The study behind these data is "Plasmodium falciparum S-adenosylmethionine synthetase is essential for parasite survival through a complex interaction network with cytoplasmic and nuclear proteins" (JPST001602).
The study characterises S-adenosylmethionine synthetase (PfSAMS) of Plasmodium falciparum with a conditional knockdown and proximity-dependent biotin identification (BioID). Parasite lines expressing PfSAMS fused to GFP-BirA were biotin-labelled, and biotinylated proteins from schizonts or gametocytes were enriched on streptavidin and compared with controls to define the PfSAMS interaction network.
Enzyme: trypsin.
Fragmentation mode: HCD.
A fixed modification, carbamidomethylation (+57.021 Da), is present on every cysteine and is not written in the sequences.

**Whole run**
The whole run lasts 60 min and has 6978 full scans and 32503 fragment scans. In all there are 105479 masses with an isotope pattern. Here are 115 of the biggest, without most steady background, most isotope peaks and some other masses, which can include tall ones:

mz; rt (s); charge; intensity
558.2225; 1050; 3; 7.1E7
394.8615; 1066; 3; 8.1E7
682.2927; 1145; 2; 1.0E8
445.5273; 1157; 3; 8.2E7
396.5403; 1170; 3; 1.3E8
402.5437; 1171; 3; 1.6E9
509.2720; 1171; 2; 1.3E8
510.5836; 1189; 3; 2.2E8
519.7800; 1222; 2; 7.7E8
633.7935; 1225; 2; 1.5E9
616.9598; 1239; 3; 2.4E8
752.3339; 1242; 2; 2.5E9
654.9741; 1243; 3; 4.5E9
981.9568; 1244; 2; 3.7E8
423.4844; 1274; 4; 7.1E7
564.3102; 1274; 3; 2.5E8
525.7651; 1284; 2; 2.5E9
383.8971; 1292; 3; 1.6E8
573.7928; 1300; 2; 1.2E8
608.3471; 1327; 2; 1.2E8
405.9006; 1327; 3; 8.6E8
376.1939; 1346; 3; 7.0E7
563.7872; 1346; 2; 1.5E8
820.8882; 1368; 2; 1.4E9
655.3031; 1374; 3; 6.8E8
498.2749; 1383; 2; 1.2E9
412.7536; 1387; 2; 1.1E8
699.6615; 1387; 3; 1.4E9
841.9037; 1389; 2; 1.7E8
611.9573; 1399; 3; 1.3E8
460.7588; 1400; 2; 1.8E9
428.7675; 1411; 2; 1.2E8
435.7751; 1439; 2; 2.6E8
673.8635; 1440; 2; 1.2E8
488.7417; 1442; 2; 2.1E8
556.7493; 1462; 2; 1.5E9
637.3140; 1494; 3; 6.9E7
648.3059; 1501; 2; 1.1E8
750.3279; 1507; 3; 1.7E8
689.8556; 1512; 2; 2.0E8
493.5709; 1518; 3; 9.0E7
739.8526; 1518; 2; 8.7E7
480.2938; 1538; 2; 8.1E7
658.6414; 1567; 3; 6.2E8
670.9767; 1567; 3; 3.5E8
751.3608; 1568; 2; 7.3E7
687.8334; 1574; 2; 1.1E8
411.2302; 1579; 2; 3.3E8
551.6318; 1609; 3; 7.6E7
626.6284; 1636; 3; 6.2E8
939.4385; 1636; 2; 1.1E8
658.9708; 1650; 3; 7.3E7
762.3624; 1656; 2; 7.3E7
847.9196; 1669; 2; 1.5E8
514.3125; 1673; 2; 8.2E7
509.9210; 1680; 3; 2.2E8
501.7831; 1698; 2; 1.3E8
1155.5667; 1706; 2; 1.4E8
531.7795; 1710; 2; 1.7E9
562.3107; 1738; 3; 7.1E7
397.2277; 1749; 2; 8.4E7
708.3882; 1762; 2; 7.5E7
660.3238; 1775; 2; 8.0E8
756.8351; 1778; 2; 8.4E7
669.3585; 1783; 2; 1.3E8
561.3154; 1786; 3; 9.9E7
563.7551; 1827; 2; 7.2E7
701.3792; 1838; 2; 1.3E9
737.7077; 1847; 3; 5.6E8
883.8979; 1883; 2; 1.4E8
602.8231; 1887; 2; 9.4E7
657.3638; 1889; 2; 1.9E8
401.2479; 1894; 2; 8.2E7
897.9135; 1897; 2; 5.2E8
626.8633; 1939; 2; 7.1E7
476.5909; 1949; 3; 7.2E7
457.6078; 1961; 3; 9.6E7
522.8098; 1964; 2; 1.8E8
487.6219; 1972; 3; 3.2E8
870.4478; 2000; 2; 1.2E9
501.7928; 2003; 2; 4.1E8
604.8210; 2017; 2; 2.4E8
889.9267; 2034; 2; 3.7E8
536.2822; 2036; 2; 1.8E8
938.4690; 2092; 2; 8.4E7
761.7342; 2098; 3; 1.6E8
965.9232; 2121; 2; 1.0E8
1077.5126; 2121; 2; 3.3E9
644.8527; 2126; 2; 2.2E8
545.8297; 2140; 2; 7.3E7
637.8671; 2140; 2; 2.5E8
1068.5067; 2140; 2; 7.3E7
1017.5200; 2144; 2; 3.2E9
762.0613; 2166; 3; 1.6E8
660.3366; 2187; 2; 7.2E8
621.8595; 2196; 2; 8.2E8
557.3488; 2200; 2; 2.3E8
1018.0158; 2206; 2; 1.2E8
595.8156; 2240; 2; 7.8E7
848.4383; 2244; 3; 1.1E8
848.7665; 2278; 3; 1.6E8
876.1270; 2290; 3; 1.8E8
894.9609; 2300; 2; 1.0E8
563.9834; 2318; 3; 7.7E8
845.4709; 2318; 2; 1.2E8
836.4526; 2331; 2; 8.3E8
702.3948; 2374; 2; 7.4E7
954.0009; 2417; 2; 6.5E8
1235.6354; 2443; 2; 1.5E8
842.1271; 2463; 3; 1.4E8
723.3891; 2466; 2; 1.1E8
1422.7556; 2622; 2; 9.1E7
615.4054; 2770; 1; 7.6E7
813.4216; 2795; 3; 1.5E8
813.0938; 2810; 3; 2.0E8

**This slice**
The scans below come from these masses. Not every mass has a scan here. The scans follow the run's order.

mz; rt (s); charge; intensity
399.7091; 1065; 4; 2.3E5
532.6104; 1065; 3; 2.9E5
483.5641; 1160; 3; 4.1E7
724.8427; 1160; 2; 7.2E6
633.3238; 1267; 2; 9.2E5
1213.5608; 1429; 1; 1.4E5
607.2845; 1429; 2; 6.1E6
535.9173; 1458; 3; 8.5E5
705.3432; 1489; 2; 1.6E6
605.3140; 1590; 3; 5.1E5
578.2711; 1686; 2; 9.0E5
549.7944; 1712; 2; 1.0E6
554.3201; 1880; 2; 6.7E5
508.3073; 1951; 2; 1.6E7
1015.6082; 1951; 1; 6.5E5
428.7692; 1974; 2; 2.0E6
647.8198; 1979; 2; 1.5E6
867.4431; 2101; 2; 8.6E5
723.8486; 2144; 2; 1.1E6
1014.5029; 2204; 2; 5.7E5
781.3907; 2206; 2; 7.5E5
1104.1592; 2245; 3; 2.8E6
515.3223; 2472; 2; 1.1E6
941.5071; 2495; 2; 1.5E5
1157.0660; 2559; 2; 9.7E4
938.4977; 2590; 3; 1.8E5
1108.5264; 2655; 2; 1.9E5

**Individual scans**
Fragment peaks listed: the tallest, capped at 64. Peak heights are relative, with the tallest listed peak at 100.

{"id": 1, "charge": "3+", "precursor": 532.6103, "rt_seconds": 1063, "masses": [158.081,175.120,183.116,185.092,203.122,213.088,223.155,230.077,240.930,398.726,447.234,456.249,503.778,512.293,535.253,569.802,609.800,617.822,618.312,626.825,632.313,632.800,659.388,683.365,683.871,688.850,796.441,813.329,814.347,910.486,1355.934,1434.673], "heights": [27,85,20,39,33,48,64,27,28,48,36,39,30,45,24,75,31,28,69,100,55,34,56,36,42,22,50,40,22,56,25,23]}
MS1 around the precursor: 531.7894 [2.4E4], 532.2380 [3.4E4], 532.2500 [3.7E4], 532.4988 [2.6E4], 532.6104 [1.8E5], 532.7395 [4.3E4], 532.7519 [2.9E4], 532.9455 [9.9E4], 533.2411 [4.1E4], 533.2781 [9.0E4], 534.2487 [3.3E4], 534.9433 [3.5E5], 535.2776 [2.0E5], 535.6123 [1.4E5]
Leading candidate: ETINDLNHNEIKR
Probability: 99%
Annotation:
  626.825 y10²⁺
  175.120 y1
  569.802 y9²⁺
  618.312 y10-NH3²⁺
  910.486 y7
  659.388 y5
  796.441 y6
  213.088 b2-H2O
  398.726 y6²⁺
  512.293 y8²⁺
  683.871 y11²⁺ isotope
  456.249 int. INDL
  683.365 y11²⁺
  447.234 y7-NH3²⁺
  503.778 y8-NH3²⁺
  617.822 y10-H2O²⁺
  230.077 int. ND

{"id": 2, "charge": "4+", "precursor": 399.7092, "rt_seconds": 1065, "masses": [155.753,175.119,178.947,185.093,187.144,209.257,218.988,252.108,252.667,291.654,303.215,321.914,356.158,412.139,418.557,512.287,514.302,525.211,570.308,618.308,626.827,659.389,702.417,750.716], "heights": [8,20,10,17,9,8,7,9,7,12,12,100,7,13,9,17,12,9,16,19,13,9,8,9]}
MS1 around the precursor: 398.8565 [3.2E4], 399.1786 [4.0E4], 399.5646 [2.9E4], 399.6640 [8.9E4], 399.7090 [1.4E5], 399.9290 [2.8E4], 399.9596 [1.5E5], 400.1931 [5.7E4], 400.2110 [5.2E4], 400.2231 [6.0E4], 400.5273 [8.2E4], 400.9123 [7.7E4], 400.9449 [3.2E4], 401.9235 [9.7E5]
Same neutral mass as scan 1, in a different charge state and at about the same time. Recurring here: that scan's y1, y5, y8²⁺ and y10²⁺.
Leading candidate: ETINDLNHNEIKR
Probability: 90%
Annotation:
  175.119 y1
  618.308 y10-NH3²⁺
  512.287 y8²⁺
  626.827 y10²⁺
  303.215 y2
  659.389 y5

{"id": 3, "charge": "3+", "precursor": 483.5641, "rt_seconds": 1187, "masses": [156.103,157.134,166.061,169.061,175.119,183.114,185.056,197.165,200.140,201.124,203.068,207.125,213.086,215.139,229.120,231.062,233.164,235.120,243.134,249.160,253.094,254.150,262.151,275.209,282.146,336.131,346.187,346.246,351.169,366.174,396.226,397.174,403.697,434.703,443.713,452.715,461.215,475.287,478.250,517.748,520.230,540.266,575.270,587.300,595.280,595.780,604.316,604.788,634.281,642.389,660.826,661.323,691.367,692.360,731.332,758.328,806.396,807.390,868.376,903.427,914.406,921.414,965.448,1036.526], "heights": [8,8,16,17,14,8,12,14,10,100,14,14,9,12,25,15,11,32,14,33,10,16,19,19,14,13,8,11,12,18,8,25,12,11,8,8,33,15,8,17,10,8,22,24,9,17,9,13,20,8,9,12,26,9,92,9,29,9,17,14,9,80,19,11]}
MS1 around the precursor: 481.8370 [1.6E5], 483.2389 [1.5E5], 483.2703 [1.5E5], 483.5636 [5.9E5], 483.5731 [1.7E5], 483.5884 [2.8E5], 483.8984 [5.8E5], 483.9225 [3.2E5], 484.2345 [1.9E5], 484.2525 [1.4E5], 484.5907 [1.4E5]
Leading candidate: EGLDIDDSEEAKK
Probability: 99%
Annotation:
  921.414 y8
  461.215 y8²⁺
  806.396 y7
  691.367 y6
  397.174 b4-H2O
  587.300 y5-NH3
  575.270 y10²⁺
  275.209 y2
  517.748 y9²⁺
  169.061 b2-H2O
  475.287 y4
  903.427 y8-H2O
  282.146 b3-H2O
  403.697 y7²⁺
  346.246 y3
  758.328 b7
  346.187 y6²⁺

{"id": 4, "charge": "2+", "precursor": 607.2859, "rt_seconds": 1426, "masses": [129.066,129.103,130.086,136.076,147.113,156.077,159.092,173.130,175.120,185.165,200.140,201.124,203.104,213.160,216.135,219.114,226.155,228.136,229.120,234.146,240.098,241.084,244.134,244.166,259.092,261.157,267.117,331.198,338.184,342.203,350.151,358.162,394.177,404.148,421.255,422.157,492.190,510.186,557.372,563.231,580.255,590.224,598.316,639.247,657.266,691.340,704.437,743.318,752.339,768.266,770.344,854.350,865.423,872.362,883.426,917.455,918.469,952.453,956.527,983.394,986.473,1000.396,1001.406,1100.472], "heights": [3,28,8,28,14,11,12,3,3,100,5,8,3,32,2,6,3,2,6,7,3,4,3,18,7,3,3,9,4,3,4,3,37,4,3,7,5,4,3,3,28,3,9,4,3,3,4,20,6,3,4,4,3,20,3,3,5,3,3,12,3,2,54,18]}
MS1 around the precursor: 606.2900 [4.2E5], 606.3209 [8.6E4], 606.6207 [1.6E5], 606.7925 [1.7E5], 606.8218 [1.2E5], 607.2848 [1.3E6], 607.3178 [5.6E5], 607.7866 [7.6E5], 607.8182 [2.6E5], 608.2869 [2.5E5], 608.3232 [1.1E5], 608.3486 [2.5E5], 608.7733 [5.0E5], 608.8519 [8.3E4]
Leading candidate: IVEEYWCSK
Probability: 99%
Annotation:
  185.165 a2
  1001.406 y7
  394.177 y3
  213.160 b2
  580.255 y4
  136.076 immonium Y
  129.103 y1-H2O
  743.318 y5
  872.362 y6
  1100.472 y8
  147.113 y1
  159.092 immonium W
  983.394 y7-H2O
  130.086 y1-NH3
  201.124 int. VE-CO
  234.146 y2
  422.157 int. EEY
  259.092 int. EE
  229.120 int. VE
  350.151 int. YW
  404.148 int. EEY-H2O
  241.084 int. EE-H2O
  854.350 y6-H2O
  342.203 b3
  563.231 y4-NH3
  358.162 int. VEE
  216.135 y2-H2O
Probably mixed in: EQDHFLISPK (2+, m/z 607.32): y2 244.166, y3 331.198, b5 657.266, y6 704.437, b6 770.344, b7 883.426, y8 956.527

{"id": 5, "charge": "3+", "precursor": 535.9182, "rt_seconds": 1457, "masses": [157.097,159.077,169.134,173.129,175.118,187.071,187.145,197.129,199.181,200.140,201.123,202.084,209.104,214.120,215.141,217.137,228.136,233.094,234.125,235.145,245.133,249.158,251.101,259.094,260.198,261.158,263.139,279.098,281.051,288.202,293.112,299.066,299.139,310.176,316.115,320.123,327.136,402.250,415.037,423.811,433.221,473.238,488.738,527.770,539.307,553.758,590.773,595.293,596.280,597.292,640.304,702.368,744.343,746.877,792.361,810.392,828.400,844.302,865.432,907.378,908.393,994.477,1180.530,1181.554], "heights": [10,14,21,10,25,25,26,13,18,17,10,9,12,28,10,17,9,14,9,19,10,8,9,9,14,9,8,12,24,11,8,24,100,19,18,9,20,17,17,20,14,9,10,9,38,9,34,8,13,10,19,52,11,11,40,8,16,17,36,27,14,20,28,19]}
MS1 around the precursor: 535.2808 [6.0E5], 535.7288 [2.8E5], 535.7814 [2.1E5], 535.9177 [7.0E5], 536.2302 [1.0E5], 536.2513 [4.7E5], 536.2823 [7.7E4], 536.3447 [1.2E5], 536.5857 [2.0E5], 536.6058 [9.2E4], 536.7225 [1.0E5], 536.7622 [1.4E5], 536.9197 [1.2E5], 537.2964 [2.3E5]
Leading candidate: YYVGEEYYHNLR
Probability: 99%
Annotation:
  299.139 a2
  702.368 y5
  539.307 y4
  865.432 y6
  590.773 y9²⁺
  1180.530 y9
  175.118 y1
  327.136 b2
  994.477 y7
  640.304 y10²⁺
  316.115 int. GEE
  402.250 y3
  433.221 y6²⁺
  288.202 y2
  488.738 y7-H2O²⁺
  553.758 y8-NH3²⁺

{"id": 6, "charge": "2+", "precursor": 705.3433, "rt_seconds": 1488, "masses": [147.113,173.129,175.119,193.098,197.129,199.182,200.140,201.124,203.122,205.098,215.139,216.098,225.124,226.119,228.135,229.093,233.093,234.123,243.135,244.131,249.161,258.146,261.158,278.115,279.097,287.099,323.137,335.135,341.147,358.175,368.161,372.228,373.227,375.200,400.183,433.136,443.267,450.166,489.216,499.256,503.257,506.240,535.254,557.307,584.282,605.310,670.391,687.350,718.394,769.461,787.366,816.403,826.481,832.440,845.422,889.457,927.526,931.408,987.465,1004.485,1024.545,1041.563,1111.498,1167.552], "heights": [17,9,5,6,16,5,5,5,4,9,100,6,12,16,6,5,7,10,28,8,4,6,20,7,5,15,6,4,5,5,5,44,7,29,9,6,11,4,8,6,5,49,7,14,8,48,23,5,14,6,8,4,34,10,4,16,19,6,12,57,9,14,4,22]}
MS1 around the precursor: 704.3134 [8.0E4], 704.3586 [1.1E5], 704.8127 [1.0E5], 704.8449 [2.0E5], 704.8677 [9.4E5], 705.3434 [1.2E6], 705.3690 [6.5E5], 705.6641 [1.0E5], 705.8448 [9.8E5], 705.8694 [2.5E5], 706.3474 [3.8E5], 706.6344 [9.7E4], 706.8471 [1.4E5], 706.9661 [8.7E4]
Leading candidate: ELYN(deam)GNIVMNNK
Probability: 99%
Annotation:
  215.139 a2
  1004.485 y9
  506.240 y4
  605.310 y5
  375.200 y3
  243.135 b2
  1167.552 y10
  261.158 y2
  147.113 y1
  889.457 y8
  287.099 int. N(deam)GN
  718.394 y6
  225.124 b2-H2O
  987.465 y9-NH3
  832.440 y7
  400.183 int. N(deam)GNI
  584.282 y10²⁺
  787.366 b7-H2O
  244.131 y2-NH3
  489.216 y4-NH3
  228.135 int. NI
  200.140 int. NI-CO
  279.097 int. YN(deam)
  229.093 int. NN
  358.175 y3-NH3
  450.166 int. YN(deam)GN

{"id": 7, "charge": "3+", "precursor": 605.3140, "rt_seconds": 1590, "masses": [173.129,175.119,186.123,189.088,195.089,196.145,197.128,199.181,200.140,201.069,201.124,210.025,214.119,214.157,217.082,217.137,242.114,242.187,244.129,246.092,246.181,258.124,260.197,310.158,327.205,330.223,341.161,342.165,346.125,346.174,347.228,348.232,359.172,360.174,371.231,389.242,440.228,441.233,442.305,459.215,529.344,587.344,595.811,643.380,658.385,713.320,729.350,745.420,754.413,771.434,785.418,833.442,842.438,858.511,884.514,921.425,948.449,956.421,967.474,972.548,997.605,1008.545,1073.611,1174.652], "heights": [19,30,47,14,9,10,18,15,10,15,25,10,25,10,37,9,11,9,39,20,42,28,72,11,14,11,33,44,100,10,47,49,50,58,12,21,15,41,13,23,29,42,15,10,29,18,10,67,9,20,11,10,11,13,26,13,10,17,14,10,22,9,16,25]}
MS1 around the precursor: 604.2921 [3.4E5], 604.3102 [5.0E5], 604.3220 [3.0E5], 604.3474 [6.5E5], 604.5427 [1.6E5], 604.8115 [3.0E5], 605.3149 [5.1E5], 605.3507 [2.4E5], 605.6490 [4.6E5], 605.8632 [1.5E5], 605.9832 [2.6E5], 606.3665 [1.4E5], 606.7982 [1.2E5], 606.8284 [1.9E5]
Leading candidate: MNSIGHTTNISEQLIR
Probability: 99%
Annotation:
  745.420 y6
  175.119 y1
  658.385 y5
  529.344 y4
  1174.652 y10
  246.092 b2
  956.421 b9
  1073.611 y9
  858.511 y7
  972.548 y8
  833.442 y15-NH3²⁺

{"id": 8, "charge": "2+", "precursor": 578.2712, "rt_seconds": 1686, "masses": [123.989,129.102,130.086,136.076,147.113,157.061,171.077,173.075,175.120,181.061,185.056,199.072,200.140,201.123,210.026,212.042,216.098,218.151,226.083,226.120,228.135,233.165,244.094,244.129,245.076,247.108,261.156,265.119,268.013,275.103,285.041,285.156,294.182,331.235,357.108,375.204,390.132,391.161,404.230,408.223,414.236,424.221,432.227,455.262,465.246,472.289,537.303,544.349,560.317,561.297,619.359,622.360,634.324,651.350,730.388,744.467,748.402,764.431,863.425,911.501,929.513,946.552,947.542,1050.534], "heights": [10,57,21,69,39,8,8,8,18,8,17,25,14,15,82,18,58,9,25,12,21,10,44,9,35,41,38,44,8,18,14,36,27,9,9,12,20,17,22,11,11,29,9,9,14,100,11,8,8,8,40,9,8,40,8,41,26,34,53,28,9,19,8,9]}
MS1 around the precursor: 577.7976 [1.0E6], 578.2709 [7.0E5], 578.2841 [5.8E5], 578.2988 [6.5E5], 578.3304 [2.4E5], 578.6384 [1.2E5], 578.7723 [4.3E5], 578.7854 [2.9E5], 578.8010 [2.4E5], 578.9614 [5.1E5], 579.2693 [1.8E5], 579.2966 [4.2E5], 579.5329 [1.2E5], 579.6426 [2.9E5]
Leading candidate: EYDEFPSLR
Probability: 99%
Annotation:
  472.289 y4
  136.076 immonium Y
  863.425 y7
  265.119 a2
  619.359 y5
  748.402 y6
  228.135 y4-NH3²⁺
  390.132 b3-H2O
  175.120 y1
  275.103 b2-H2O
  455.262 y4-NH3
  730.388 y6-H2O
Probably mixed in: NEFINLYNK (2+, m/z 577.80): y1 147.113, b2 244.094, y2 261.156, b3 391.161, y3 424.221, y4 537.303, y5 651.350, y6 764.431, y7 911.501

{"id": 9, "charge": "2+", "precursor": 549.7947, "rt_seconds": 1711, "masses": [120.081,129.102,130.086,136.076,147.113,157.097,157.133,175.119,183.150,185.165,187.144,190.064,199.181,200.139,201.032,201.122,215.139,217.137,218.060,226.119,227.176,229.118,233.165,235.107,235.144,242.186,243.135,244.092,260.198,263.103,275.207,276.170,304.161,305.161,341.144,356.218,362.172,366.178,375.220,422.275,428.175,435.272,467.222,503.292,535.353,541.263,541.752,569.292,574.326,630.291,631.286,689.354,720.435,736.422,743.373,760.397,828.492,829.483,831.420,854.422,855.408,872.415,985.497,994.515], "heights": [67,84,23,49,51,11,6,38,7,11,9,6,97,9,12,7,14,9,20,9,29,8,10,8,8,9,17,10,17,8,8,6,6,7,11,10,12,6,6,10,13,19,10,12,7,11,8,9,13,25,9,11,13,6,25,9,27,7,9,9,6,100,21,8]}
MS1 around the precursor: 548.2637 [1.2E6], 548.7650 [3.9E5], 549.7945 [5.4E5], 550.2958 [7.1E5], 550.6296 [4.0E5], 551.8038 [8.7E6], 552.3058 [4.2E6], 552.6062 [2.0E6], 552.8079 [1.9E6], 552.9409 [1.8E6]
Leading candidate: IIELYYER
Probability: 99%
Annotation:
  872.415 y6
  199.181 a2
  136.076 immonium Y
  175.119 y1
  227.176 b2
  743.373 y5
  630.291 y4
  985.497 y7
  356.218 b3
  467.222 y3
  304.161 y2

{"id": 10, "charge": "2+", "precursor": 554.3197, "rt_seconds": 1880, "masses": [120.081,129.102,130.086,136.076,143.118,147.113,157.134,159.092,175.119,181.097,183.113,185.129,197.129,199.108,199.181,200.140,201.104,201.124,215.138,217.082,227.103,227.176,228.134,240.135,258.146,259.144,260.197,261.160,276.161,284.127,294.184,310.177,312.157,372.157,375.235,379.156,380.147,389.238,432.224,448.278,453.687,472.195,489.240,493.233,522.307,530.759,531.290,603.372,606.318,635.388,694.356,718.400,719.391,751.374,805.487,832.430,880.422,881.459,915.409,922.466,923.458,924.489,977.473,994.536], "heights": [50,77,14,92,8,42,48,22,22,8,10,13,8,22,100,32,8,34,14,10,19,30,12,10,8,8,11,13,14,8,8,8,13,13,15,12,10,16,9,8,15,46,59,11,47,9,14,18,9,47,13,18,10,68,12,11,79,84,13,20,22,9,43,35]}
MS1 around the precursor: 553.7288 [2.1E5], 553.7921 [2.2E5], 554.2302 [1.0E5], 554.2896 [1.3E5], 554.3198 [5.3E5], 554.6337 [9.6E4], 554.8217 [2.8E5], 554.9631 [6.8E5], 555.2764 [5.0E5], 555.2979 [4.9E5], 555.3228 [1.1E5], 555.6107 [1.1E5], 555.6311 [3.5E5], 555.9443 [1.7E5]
Leading candidate: ILYDTLLEK
Probability: 99%
Annotation:
  199.181 a2
  136.076 immonium Y
  881.459 y7
  129.102 y1-H2O
  147.113 y1
  994.536 y8
  227.176 b2
  718.400 y6
  603.372 y5
  389.238 y3
  130.086 y1-NH3
  493.233 int. LYDT
  380.147 int. YDT
  719.391 b6
  606.318 b5
  432.224 y7-H2O²⁺
  258.146 y2-H2O
Probably mixed in: DLEKNEEGILFVTR (3+, m/z 554.96): y1 175.119, y3 375.235, y4 522.307, y5 635.388, b8 915.409

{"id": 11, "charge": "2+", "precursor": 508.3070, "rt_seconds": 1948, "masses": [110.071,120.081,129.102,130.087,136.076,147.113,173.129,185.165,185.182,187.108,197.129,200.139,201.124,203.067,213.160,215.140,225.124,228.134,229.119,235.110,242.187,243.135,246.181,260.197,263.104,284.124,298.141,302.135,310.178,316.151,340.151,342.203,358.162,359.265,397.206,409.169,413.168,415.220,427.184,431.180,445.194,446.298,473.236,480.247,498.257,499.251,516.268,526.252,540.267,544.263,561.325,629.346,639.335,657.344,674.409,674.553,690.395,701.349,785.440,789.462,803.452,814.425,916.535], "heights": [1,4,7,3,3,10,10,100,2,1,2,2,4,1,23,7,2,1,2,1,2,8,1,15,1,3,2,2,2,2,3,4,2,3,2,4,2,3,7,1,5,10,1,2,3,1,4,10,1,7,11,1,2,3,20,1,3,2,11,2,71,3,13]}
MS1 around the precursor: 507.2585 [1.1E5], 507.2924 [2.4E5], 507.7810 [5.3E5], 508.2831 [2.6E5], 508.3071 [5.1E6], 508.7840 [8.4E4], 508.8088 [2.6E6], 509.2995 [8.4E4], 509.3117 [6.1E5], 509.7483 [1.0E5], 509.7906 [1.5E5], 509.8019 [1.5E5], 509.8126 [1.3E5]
Leading candidate: VIELDSVLK
Probability: 99%
Annotation:
  185.165 a2
  803.452 y7
  213.160 b2
  674.409 y6
  260.197 y2
  916.535 y8
  785.440 y7-H2O
  561.325 y5
  147.113 y1
  446.298 y4
  243.135 int. IE
  129.102 y1-H2O
  215.140 y4-NH3²⁺
  445.194 int. ELDS
  342.203 b3
  201.124 int. LD-CO
  130.087 y1-NH3
  340.151 int. ELD-H2O
  284.124 int. DSV-H2O
  415.220 int. LDSV
  657.344 b6
  359.265 y3
  358.162 int. ELD
  242.187 y2-H2O
  225.124 int. IE-H2O
  316.151 int. LDS
  639.335 b6-H2O
  229.119 int. LD
  298.141 int. LDS-H2O
  302.135 int. DSV
  187.108 int. SV
  203.067 int. DS

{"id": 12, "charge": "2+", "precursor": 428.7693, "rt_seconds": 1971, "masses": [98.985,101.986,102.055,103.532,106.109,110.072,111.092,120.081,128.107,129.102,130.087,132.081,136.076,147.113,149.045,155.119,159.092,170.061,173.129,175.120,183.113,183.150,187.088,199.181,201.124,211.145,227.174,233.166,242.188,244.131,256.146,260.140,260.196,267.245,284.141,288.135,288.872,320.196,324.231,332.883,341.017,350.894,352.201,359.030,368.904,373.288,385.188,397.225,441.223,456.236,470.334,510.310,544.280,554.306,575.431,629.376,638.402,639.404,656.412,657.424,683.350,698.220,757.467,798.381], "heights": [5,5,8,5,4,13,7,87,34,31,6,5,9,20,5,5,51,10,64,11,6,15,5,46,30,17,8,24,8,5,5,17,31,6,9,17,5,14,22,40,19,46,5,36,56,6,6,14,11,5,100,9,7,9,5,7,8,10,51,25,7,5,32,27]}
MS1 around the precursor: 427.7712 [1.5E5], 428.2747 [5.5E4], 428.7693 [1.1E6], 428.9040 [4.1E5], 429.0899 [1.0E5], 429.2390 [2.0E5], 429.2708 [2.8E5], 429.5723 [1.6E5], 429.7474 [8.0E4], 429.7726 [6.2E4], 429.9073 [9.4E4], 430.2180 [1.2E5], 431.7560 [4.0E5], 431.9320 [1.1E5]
Leading candidate: VTWPILK
Probability: 99%
Annotation:
  470.334 y4
  173.129 a2
  656.412 y5
  159.092 immonium W
  757.467 y6
  260.196 y2
  129.102 y1-H2O
  201.124 b2
  324.231 int. PIL
  147.113 y1
  397.225 int. WPI
  320.196 y5-NH3²⁺
  510.310 int. WPIL
  242.188 y2-H2O
  130.087 y1-NH3
  385.188 int. TWP
  373.288 y3
  183.113 b2-H2O

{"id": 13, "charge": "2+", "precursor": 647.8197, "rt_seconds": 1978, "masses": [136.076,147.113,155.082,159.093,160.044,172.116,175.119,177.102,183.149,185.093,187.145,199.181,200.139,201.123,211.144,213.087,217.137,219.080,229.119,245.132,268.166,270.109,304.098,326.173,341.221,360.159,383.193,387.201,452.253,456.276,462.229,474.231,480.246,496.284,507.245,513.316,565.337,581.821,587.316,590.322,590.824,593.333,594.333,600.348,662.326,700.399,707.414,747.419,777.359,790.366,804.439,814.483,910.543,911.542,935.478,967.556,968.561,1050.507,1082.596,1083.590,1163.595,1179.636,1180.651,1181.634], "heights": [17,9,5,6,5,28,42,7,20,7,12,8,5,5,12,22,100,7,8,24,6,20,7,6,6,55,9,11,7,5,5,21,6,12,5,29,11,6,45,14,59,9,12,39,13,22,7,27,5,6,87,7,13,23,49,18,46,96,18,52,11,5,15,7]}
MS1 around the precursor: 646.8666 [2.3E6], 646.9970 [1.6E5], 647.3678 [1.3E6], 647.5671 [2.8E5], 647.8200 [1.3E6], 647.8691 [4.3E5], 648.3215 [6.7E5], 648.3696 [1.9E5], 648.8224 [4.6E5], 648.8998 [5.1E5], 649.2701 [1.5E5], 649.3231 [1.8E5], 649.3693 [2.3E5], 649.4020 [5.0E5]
Leading candidate: MLDMGFSPQIR
Probability: 99%
Annotation:
  217.137 a2
  1050.507 y9
  804.439 y7
  360.159 b3
  935.478 y8
  175.119 y1
  600.348 y5
  513.316 y4
  747.419 y6
  245.132 b2
  496.284 y4-NH3
  1163.595 y10
  229.119 int. LD
  304.098 int. DMG
  185.093 int. SP
  201.123 int. LD-CO
Probably mixed in: LPDGPLILSPDR (2+, m/z 646.87): b2 211.144, b3 326.173, b4 383.193, y3 387.201, y4 474.231, b5 480.246, y5 587.316, b6 593.333, y6 700.399, y8 910.543, y9 967.556, y11 1179.636

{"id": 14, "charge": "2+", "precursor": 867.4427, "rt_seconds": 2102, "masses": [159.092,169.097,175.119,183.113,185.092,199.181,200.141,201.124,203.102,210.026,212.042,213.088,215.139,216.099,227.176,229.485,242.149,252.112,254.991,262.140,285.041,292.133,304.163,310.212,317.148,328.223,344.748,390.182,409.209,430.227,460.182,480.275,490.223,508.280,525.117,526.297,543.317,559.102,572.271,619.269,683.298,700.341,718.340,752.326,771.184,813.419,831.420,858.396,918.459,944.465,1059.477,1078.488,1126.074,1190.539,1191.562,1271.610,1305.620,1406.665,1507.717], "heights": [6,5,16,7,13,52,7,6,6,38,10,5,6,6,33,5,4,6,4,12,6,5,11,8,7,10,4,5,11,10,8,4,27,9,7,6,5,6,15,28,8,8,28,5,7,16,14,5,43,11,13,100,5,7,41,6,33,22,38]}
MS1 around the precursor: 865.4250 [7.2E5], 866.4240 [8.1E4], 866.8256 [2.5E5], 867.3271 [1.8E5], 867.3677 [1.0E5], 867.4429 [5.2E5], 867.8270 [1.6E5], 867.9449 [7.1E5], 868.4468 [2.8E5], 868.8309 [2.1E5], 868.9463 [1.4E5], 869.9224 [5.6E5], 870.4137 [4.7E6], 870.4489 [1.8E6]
Leading candidate: LLTTNLCSLVEGEER
Probability: 99%
Annotation:
  1078.488 y9
  199.181 a2
  918.459 y8
  1191.562 y10
  1507.717 y13
  1305.620 y11
  227.176 b2
  718.340 y6
  619.269 y5
  490.223 y4
  1406.665 y12
  813.419 y7-H2O
  175.119 y1
  831.420 y7
  185.092 int. TT-H2O
  304.163 y2
  328.223 b3
  310.212 b3-H2O
  183.113 int. SL-H2O
  317.148 int. TTN
  216.099 int. TN
  201.124 int. SL
  203.102 int. TT
  215.139 int. LT
  526.297 b5-NH3
  543.317 b5

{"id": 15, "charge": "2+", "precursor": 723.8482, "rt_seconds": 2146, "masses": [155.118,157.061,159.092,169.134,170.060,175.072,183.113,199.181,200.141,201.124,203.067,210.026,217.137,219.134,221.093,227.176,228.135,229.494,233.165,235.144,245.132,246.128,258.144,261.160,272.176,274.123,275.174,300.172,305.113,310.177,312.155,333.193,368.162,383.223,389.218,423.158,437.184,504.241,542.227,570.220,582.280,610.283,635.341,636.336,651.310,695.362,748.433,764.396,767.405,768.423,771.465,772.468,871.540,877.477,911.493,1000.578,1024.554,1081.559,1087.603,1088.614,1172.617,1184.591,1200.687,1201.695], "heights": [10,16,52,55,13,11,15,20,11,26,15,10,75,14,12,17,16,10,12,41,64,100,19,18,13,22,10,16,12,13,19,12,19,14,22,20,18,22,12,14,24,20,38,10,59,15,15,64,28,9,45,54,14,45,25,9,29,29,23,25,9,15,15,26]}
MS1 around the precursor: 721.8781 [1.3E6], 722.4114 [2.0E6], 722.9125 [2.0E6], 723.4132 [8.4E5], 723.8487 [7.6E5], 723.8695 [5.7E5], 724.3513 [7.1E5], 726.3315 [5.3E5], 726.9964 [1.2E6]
Leading candidate: SDYGFILFDNQK
Probability: 99%
Annotation:
  764.396 y6
  651.310 y5
  877.477 y7
  1024.554 y8
  1081.559 y9
  504.241 y4
  389.218 y3
  423.158 b4
  368.162 int. YGF
  258.144 y2-NH3
  203.067 b2
  570.220 b5
  542.227 a5
  175.072 a2
  275.174 y2

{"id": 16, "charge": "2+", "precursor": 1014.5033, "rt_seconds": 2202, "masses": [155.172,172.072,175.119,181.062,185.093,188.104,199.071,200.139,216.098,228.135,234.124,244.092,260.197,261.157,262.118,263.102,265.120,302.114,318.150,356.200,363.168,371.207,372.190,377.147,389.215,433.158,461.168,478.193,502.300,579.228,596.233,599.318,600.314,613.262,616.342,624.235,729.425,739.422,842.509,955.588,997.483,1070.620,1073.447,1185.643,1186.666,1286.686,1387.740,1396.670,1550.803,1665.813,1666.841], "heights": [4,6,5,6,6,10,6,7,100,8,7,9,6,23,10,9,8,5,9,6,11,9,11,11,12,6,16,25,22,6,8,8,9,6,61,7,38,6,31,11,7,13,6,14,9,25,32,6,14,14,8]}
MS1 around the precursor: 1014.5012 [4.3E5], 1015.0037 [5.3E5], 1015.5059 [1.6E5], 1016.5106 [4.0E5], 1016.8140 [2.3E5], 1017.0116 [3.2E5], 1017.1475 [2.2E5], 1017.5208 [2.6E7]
Leading candidate: TNFDYTTDDILINLQNK
Probability: 99%
Annotation:
  216.098 b2
  616.342 y5
  729.425 y6
  1387.740 y12
  842.509 y7
  1286.686 y11
  478.193 b4
  261.157 y2
  502.300 y4
  461.168 b4-NH3
  1665.813 y14
  1550.803 y13
  1185.643 y10
  1070.620 y9
  389.215 y3
  377.147 int. NFD
  363.168 b3
  372.190 y3-NH3
  955.588 y8
  188.104 a2
  262.118 int. NF
  263.102 int. FD
  228.135 int. IN
  599.318 y5-NH3
  265.120 int. YT
  624.235 b5-NH3
  234.124 int. NF-CO
  200.139 int. IN-CO
  433.158 int. TTDD
  199.071 b2-NH3

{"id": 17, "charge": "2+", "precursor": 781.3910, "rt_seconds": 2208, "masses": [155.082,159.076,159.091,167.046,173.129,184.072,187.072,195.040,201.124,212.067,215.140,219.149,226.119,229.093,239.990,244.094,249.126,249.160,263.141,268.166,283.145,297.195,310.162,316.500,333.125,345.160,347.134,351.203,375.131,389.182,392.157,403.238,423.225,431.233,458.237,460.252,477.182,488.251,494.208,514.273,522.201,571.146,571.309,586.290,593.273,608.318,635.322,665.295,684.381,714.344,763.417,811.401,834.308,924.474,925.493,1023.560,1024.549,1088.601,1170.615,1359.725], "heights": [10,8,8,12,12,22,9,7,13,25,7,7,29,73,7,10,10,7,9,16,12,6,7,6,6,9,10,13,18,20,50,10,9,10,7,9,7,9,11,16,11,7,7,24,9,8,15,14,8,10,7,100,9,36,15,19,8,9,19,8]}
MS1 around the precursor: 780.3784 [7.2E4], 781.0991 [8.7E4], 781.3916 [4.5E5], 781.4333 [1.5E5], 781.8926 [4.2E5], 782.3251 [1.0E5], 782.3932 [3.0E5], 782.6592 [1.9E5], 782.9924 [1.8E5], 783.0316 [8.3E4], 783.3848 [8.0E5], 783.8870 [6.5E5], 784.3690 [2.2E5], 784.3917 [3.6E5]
Leading candidate: NNYFVLPQYFEK
Probability: 99%
Annotation:
  811.401 y6
  229.093 b2
  392.157 b3
  924.474 y7
  226.119 int. PQ
  212.067 b2-NH3
  586.290 y4
  389.182 int. PQY
  1023.560 y8
  1170.615 y9
  375.131 b3-NH3
  665.295 int. PQYFE
  522.201 b4-NH3
  714.344 y5
  423.225 y3

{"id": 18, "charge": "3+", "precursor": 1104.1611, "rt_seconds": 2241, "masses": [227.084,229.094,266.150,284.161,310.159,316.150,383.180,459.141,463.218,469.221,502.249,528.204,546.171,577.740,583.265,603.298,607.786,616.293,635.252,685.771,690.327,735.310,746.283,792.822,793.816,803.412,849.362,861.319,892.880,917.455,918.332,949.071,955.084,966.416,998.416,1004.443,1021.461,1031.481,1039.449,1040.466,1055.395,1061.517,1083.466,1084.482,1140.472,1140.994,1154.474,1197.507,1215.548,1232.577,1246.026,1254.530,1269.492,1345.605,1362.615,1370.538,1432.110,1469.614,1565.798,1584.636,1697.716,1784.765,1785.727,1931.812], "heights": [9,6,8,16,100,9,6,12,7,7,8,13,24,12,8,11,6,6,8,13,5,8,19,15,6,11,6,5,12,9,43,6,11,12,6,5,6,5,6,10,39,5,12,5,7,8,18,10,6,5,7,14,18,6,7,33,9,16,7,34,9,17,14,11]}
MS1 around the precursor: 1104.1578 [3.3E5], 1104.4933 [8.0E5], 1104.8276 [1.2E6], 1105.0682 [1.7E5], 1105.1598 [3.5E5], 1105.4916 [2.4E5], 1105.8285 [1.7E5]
Leading candidate: no reliable match

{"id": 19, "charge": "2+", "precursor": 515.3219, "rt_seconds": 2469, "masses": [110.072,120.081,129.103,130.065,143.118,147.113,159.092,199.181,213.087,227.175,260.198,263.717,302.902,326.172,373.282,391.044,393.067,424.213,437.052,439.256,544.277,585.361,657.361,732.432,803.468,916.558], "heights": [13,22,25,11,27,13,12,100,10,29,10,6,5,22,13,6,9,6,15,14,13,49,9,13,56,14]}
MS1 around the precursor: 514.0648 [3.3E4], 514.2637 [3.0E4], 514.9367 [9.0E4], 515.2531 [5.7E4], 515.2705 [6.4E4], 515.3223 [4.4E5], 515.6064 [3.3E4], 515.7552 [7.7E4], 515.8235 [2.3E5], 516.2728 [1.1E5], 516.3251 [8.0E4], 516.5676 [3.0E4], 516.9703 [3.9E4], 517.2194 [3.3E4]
Leading candidate: LLAFPDLLK
Probability: 99%
Annotation:
  199.181 a2
  803.468 y7
  585.361 y5
  227.175 b2
  129.103 y1-H2O
  326.172 int. PDL
  120.081 immonium F
  916.558 y8
  439.256 int. PDLL
  373.282 y3
  147.113 y1
  732.432 y6
  213.087 int. PD
  260.198 y2
  657.361 b6

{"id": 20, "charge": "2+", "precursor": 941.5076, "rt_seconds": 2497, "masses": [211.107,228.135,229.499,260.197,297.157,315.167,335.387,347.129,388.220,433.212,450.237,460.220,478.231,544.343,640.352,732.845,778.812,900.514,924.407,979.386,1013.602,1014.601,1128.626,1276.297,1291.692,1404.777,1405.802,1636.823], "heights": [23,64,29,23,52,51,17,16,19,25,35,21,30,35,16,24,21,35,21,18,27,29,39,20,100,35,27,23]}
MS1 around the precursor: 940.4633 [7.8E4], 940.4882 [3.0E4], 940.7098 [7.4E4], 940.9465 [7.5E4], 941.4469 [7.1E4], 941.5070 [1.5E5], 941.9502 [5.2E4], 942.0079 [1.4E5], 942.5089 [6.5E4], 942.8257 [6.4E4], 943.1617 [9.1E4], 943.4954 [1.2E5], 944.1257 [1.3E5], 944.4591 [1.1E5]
Leading candidate: LNSYIYDINELNGLLK
Probability: 99%
Annotation:
  1291.692 y11
  228.135 b2
  297.157 b3-H2O
  315.167 b3
  1128.626 y10
  450.237 a4
  900.514 y8
  1404.777 y12
  544.343 y5
  478.231 b4
  1014.601 y9 isotope
  1013.602 y9
  211.107 b2-NH3
  260.197 y2
  460.220 b4-H2O

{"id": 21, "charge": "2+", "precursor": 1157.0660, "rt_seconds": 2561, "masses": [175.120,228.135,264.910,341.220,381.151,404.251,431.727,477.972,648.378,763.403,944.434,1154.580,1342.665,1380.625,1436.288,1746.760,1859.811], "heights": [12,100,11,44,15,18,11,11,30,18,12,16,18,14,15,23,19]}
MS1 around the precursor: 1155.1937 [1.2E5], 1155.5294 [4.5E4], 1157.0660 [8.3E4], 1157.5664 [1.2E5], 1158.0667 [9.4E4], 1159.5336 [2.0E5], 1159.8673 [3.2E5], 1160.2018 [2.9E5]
Leading candidate: LNILNCNESTDIYDMIGSLK
Probability: 90%
Annotation:
  228.135 b2
  341.220 b3
  648.378 y6
  1859.811 y16
  763.403 y7
  404.251 y4
  1342.665 y12
  1154.580 y10

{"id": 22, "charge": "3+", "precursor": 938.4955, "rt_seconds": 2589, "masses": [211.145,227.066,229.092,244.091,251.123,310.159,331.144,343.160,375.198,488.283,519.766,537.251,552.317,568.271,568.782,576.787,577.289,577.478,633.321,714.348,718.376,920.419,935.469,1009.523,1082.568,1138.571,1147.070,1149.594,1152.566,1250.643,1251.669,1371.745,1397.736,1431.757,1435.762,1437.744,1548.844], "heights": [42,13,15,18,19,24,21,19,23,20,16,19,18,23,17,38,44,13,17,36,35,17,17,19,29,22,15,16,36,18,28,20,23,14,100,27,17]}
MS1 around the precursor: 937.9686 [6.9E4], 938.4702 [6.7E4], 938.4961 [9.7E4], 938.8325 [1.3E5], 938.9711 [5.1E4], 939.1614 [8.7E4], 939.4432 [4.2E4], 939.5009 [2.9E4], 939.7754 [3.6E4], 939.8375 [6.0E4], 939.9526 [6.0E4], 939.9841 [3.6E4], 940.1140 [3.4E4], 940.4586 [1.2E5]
Leading candidate: DQNDKLPINNILPSIESSSFILNNK
Probability: 90%
Annotation:
  1435.762 y13
  577.289 b10²⁺ isotope
  211.145 int. LP
  576.787 b10²⁺
  714.348 b6
  1152.566 b10
  718.376 y13²⁺
  1251.669 y11
  568.271 b10-NH3²⁺
  375.198 y3
  1138.571 y10
  488.283 y4
  1009.523 y9
  244.091 b2
  552.317 int. PINNI
  1548.844 y14
  633.321 b11²⁺
  519.766 b9²⁺
  229.092 int. NN
  227.066 b2-NH3

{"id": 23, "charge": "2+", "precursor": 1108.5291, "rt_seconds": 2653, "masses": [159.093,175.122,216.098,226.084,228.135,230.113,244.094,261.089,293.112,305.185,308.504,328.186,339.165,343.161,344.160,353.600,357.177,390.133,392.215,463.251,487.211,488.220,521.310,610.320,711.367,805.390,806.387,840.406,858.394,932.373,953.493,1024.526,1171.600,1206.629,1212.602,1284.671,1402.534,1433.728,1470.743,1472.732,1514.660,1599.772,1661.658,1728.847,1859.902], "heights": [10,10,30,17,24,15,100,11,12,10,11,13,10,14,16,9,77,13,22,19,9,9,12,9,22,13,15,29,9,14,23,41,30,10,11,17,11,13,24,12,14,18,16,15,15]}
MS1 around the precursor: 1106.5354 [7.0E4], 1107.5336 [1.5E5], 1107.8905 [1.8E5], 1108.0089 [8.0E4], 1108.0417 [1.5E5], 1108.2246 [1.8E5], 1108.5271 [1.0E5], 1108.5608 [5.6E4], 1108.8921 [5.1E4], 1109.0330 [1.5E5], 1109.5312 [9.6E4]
Leading candidate: NEIMEEGELFAIETFASTGK
Probability: 99%
Annotation:
  244.094 b2
  357.177 b3
  1024.526 y10
  1171.600 y11
  216.098 a2
  840.406 y8
  1470.743 y14
  953.493 y9
  711.367 y7
  392.215 y4
  463.251 y5
  1599.772 y15
  1284.671 y12
  226.084 b2-H2O
  1728.847 y16
  1859.902 y17
  932.373 b8
  390.133 int. MEE
  261.089 int. ME
  339.165 b3-H2O
  305.185 y3
  610.320 y6
  488.220 b4

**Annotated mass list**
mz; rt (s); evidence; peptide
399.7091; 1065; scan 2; ETINDLNHNEIKR
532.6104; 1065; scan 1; ETINDLNHNEIKR
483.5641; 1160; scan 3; EGLDIDDSEEAKK
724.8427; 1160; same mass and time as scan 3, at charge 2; EGLDIDDSEEAKK
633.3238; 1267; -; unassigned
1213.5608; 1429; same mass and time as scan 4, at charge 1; IVEEYWCSK
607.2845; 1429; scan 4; IVEEYWCSK
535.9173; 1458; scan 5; YYVGEEYYHNLR
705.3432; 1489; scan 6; ELYN(deam)GNIVMNNK
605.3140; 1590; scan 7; MNSIGHTTNISEQLIR
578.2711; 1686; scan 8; EYDEFPSLR
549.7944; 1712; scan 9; IIELYYER
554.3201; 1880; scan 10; ILYDTLLEK
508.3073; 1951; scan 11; VIELDSVLK
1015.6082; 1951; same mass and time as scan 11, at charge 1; VIELDSVLK
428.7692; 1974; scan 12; VTWPILK
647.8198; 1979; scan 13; MLDMGFSPQIR
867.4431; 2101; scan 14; LLTTNLCSLVEGEER
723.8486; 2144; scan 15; SDYGFILFDNQK
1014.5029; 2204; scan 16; TNFDYTTDDILINLQNK
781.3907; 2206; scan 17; NNYFVLPQYFEK
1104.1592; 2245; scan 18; unassigned
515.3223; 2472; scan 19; LLAFPDLLK
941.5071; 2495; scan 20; LNSYIYDINELNGLLK
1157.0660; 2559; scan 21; LNILNCNESTDIYDMIGSLK
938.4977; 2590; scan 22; DQNDKLPINNILPSIESSSFILNNK
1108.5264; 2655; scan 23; NEIMEEGELFAIETFASTGK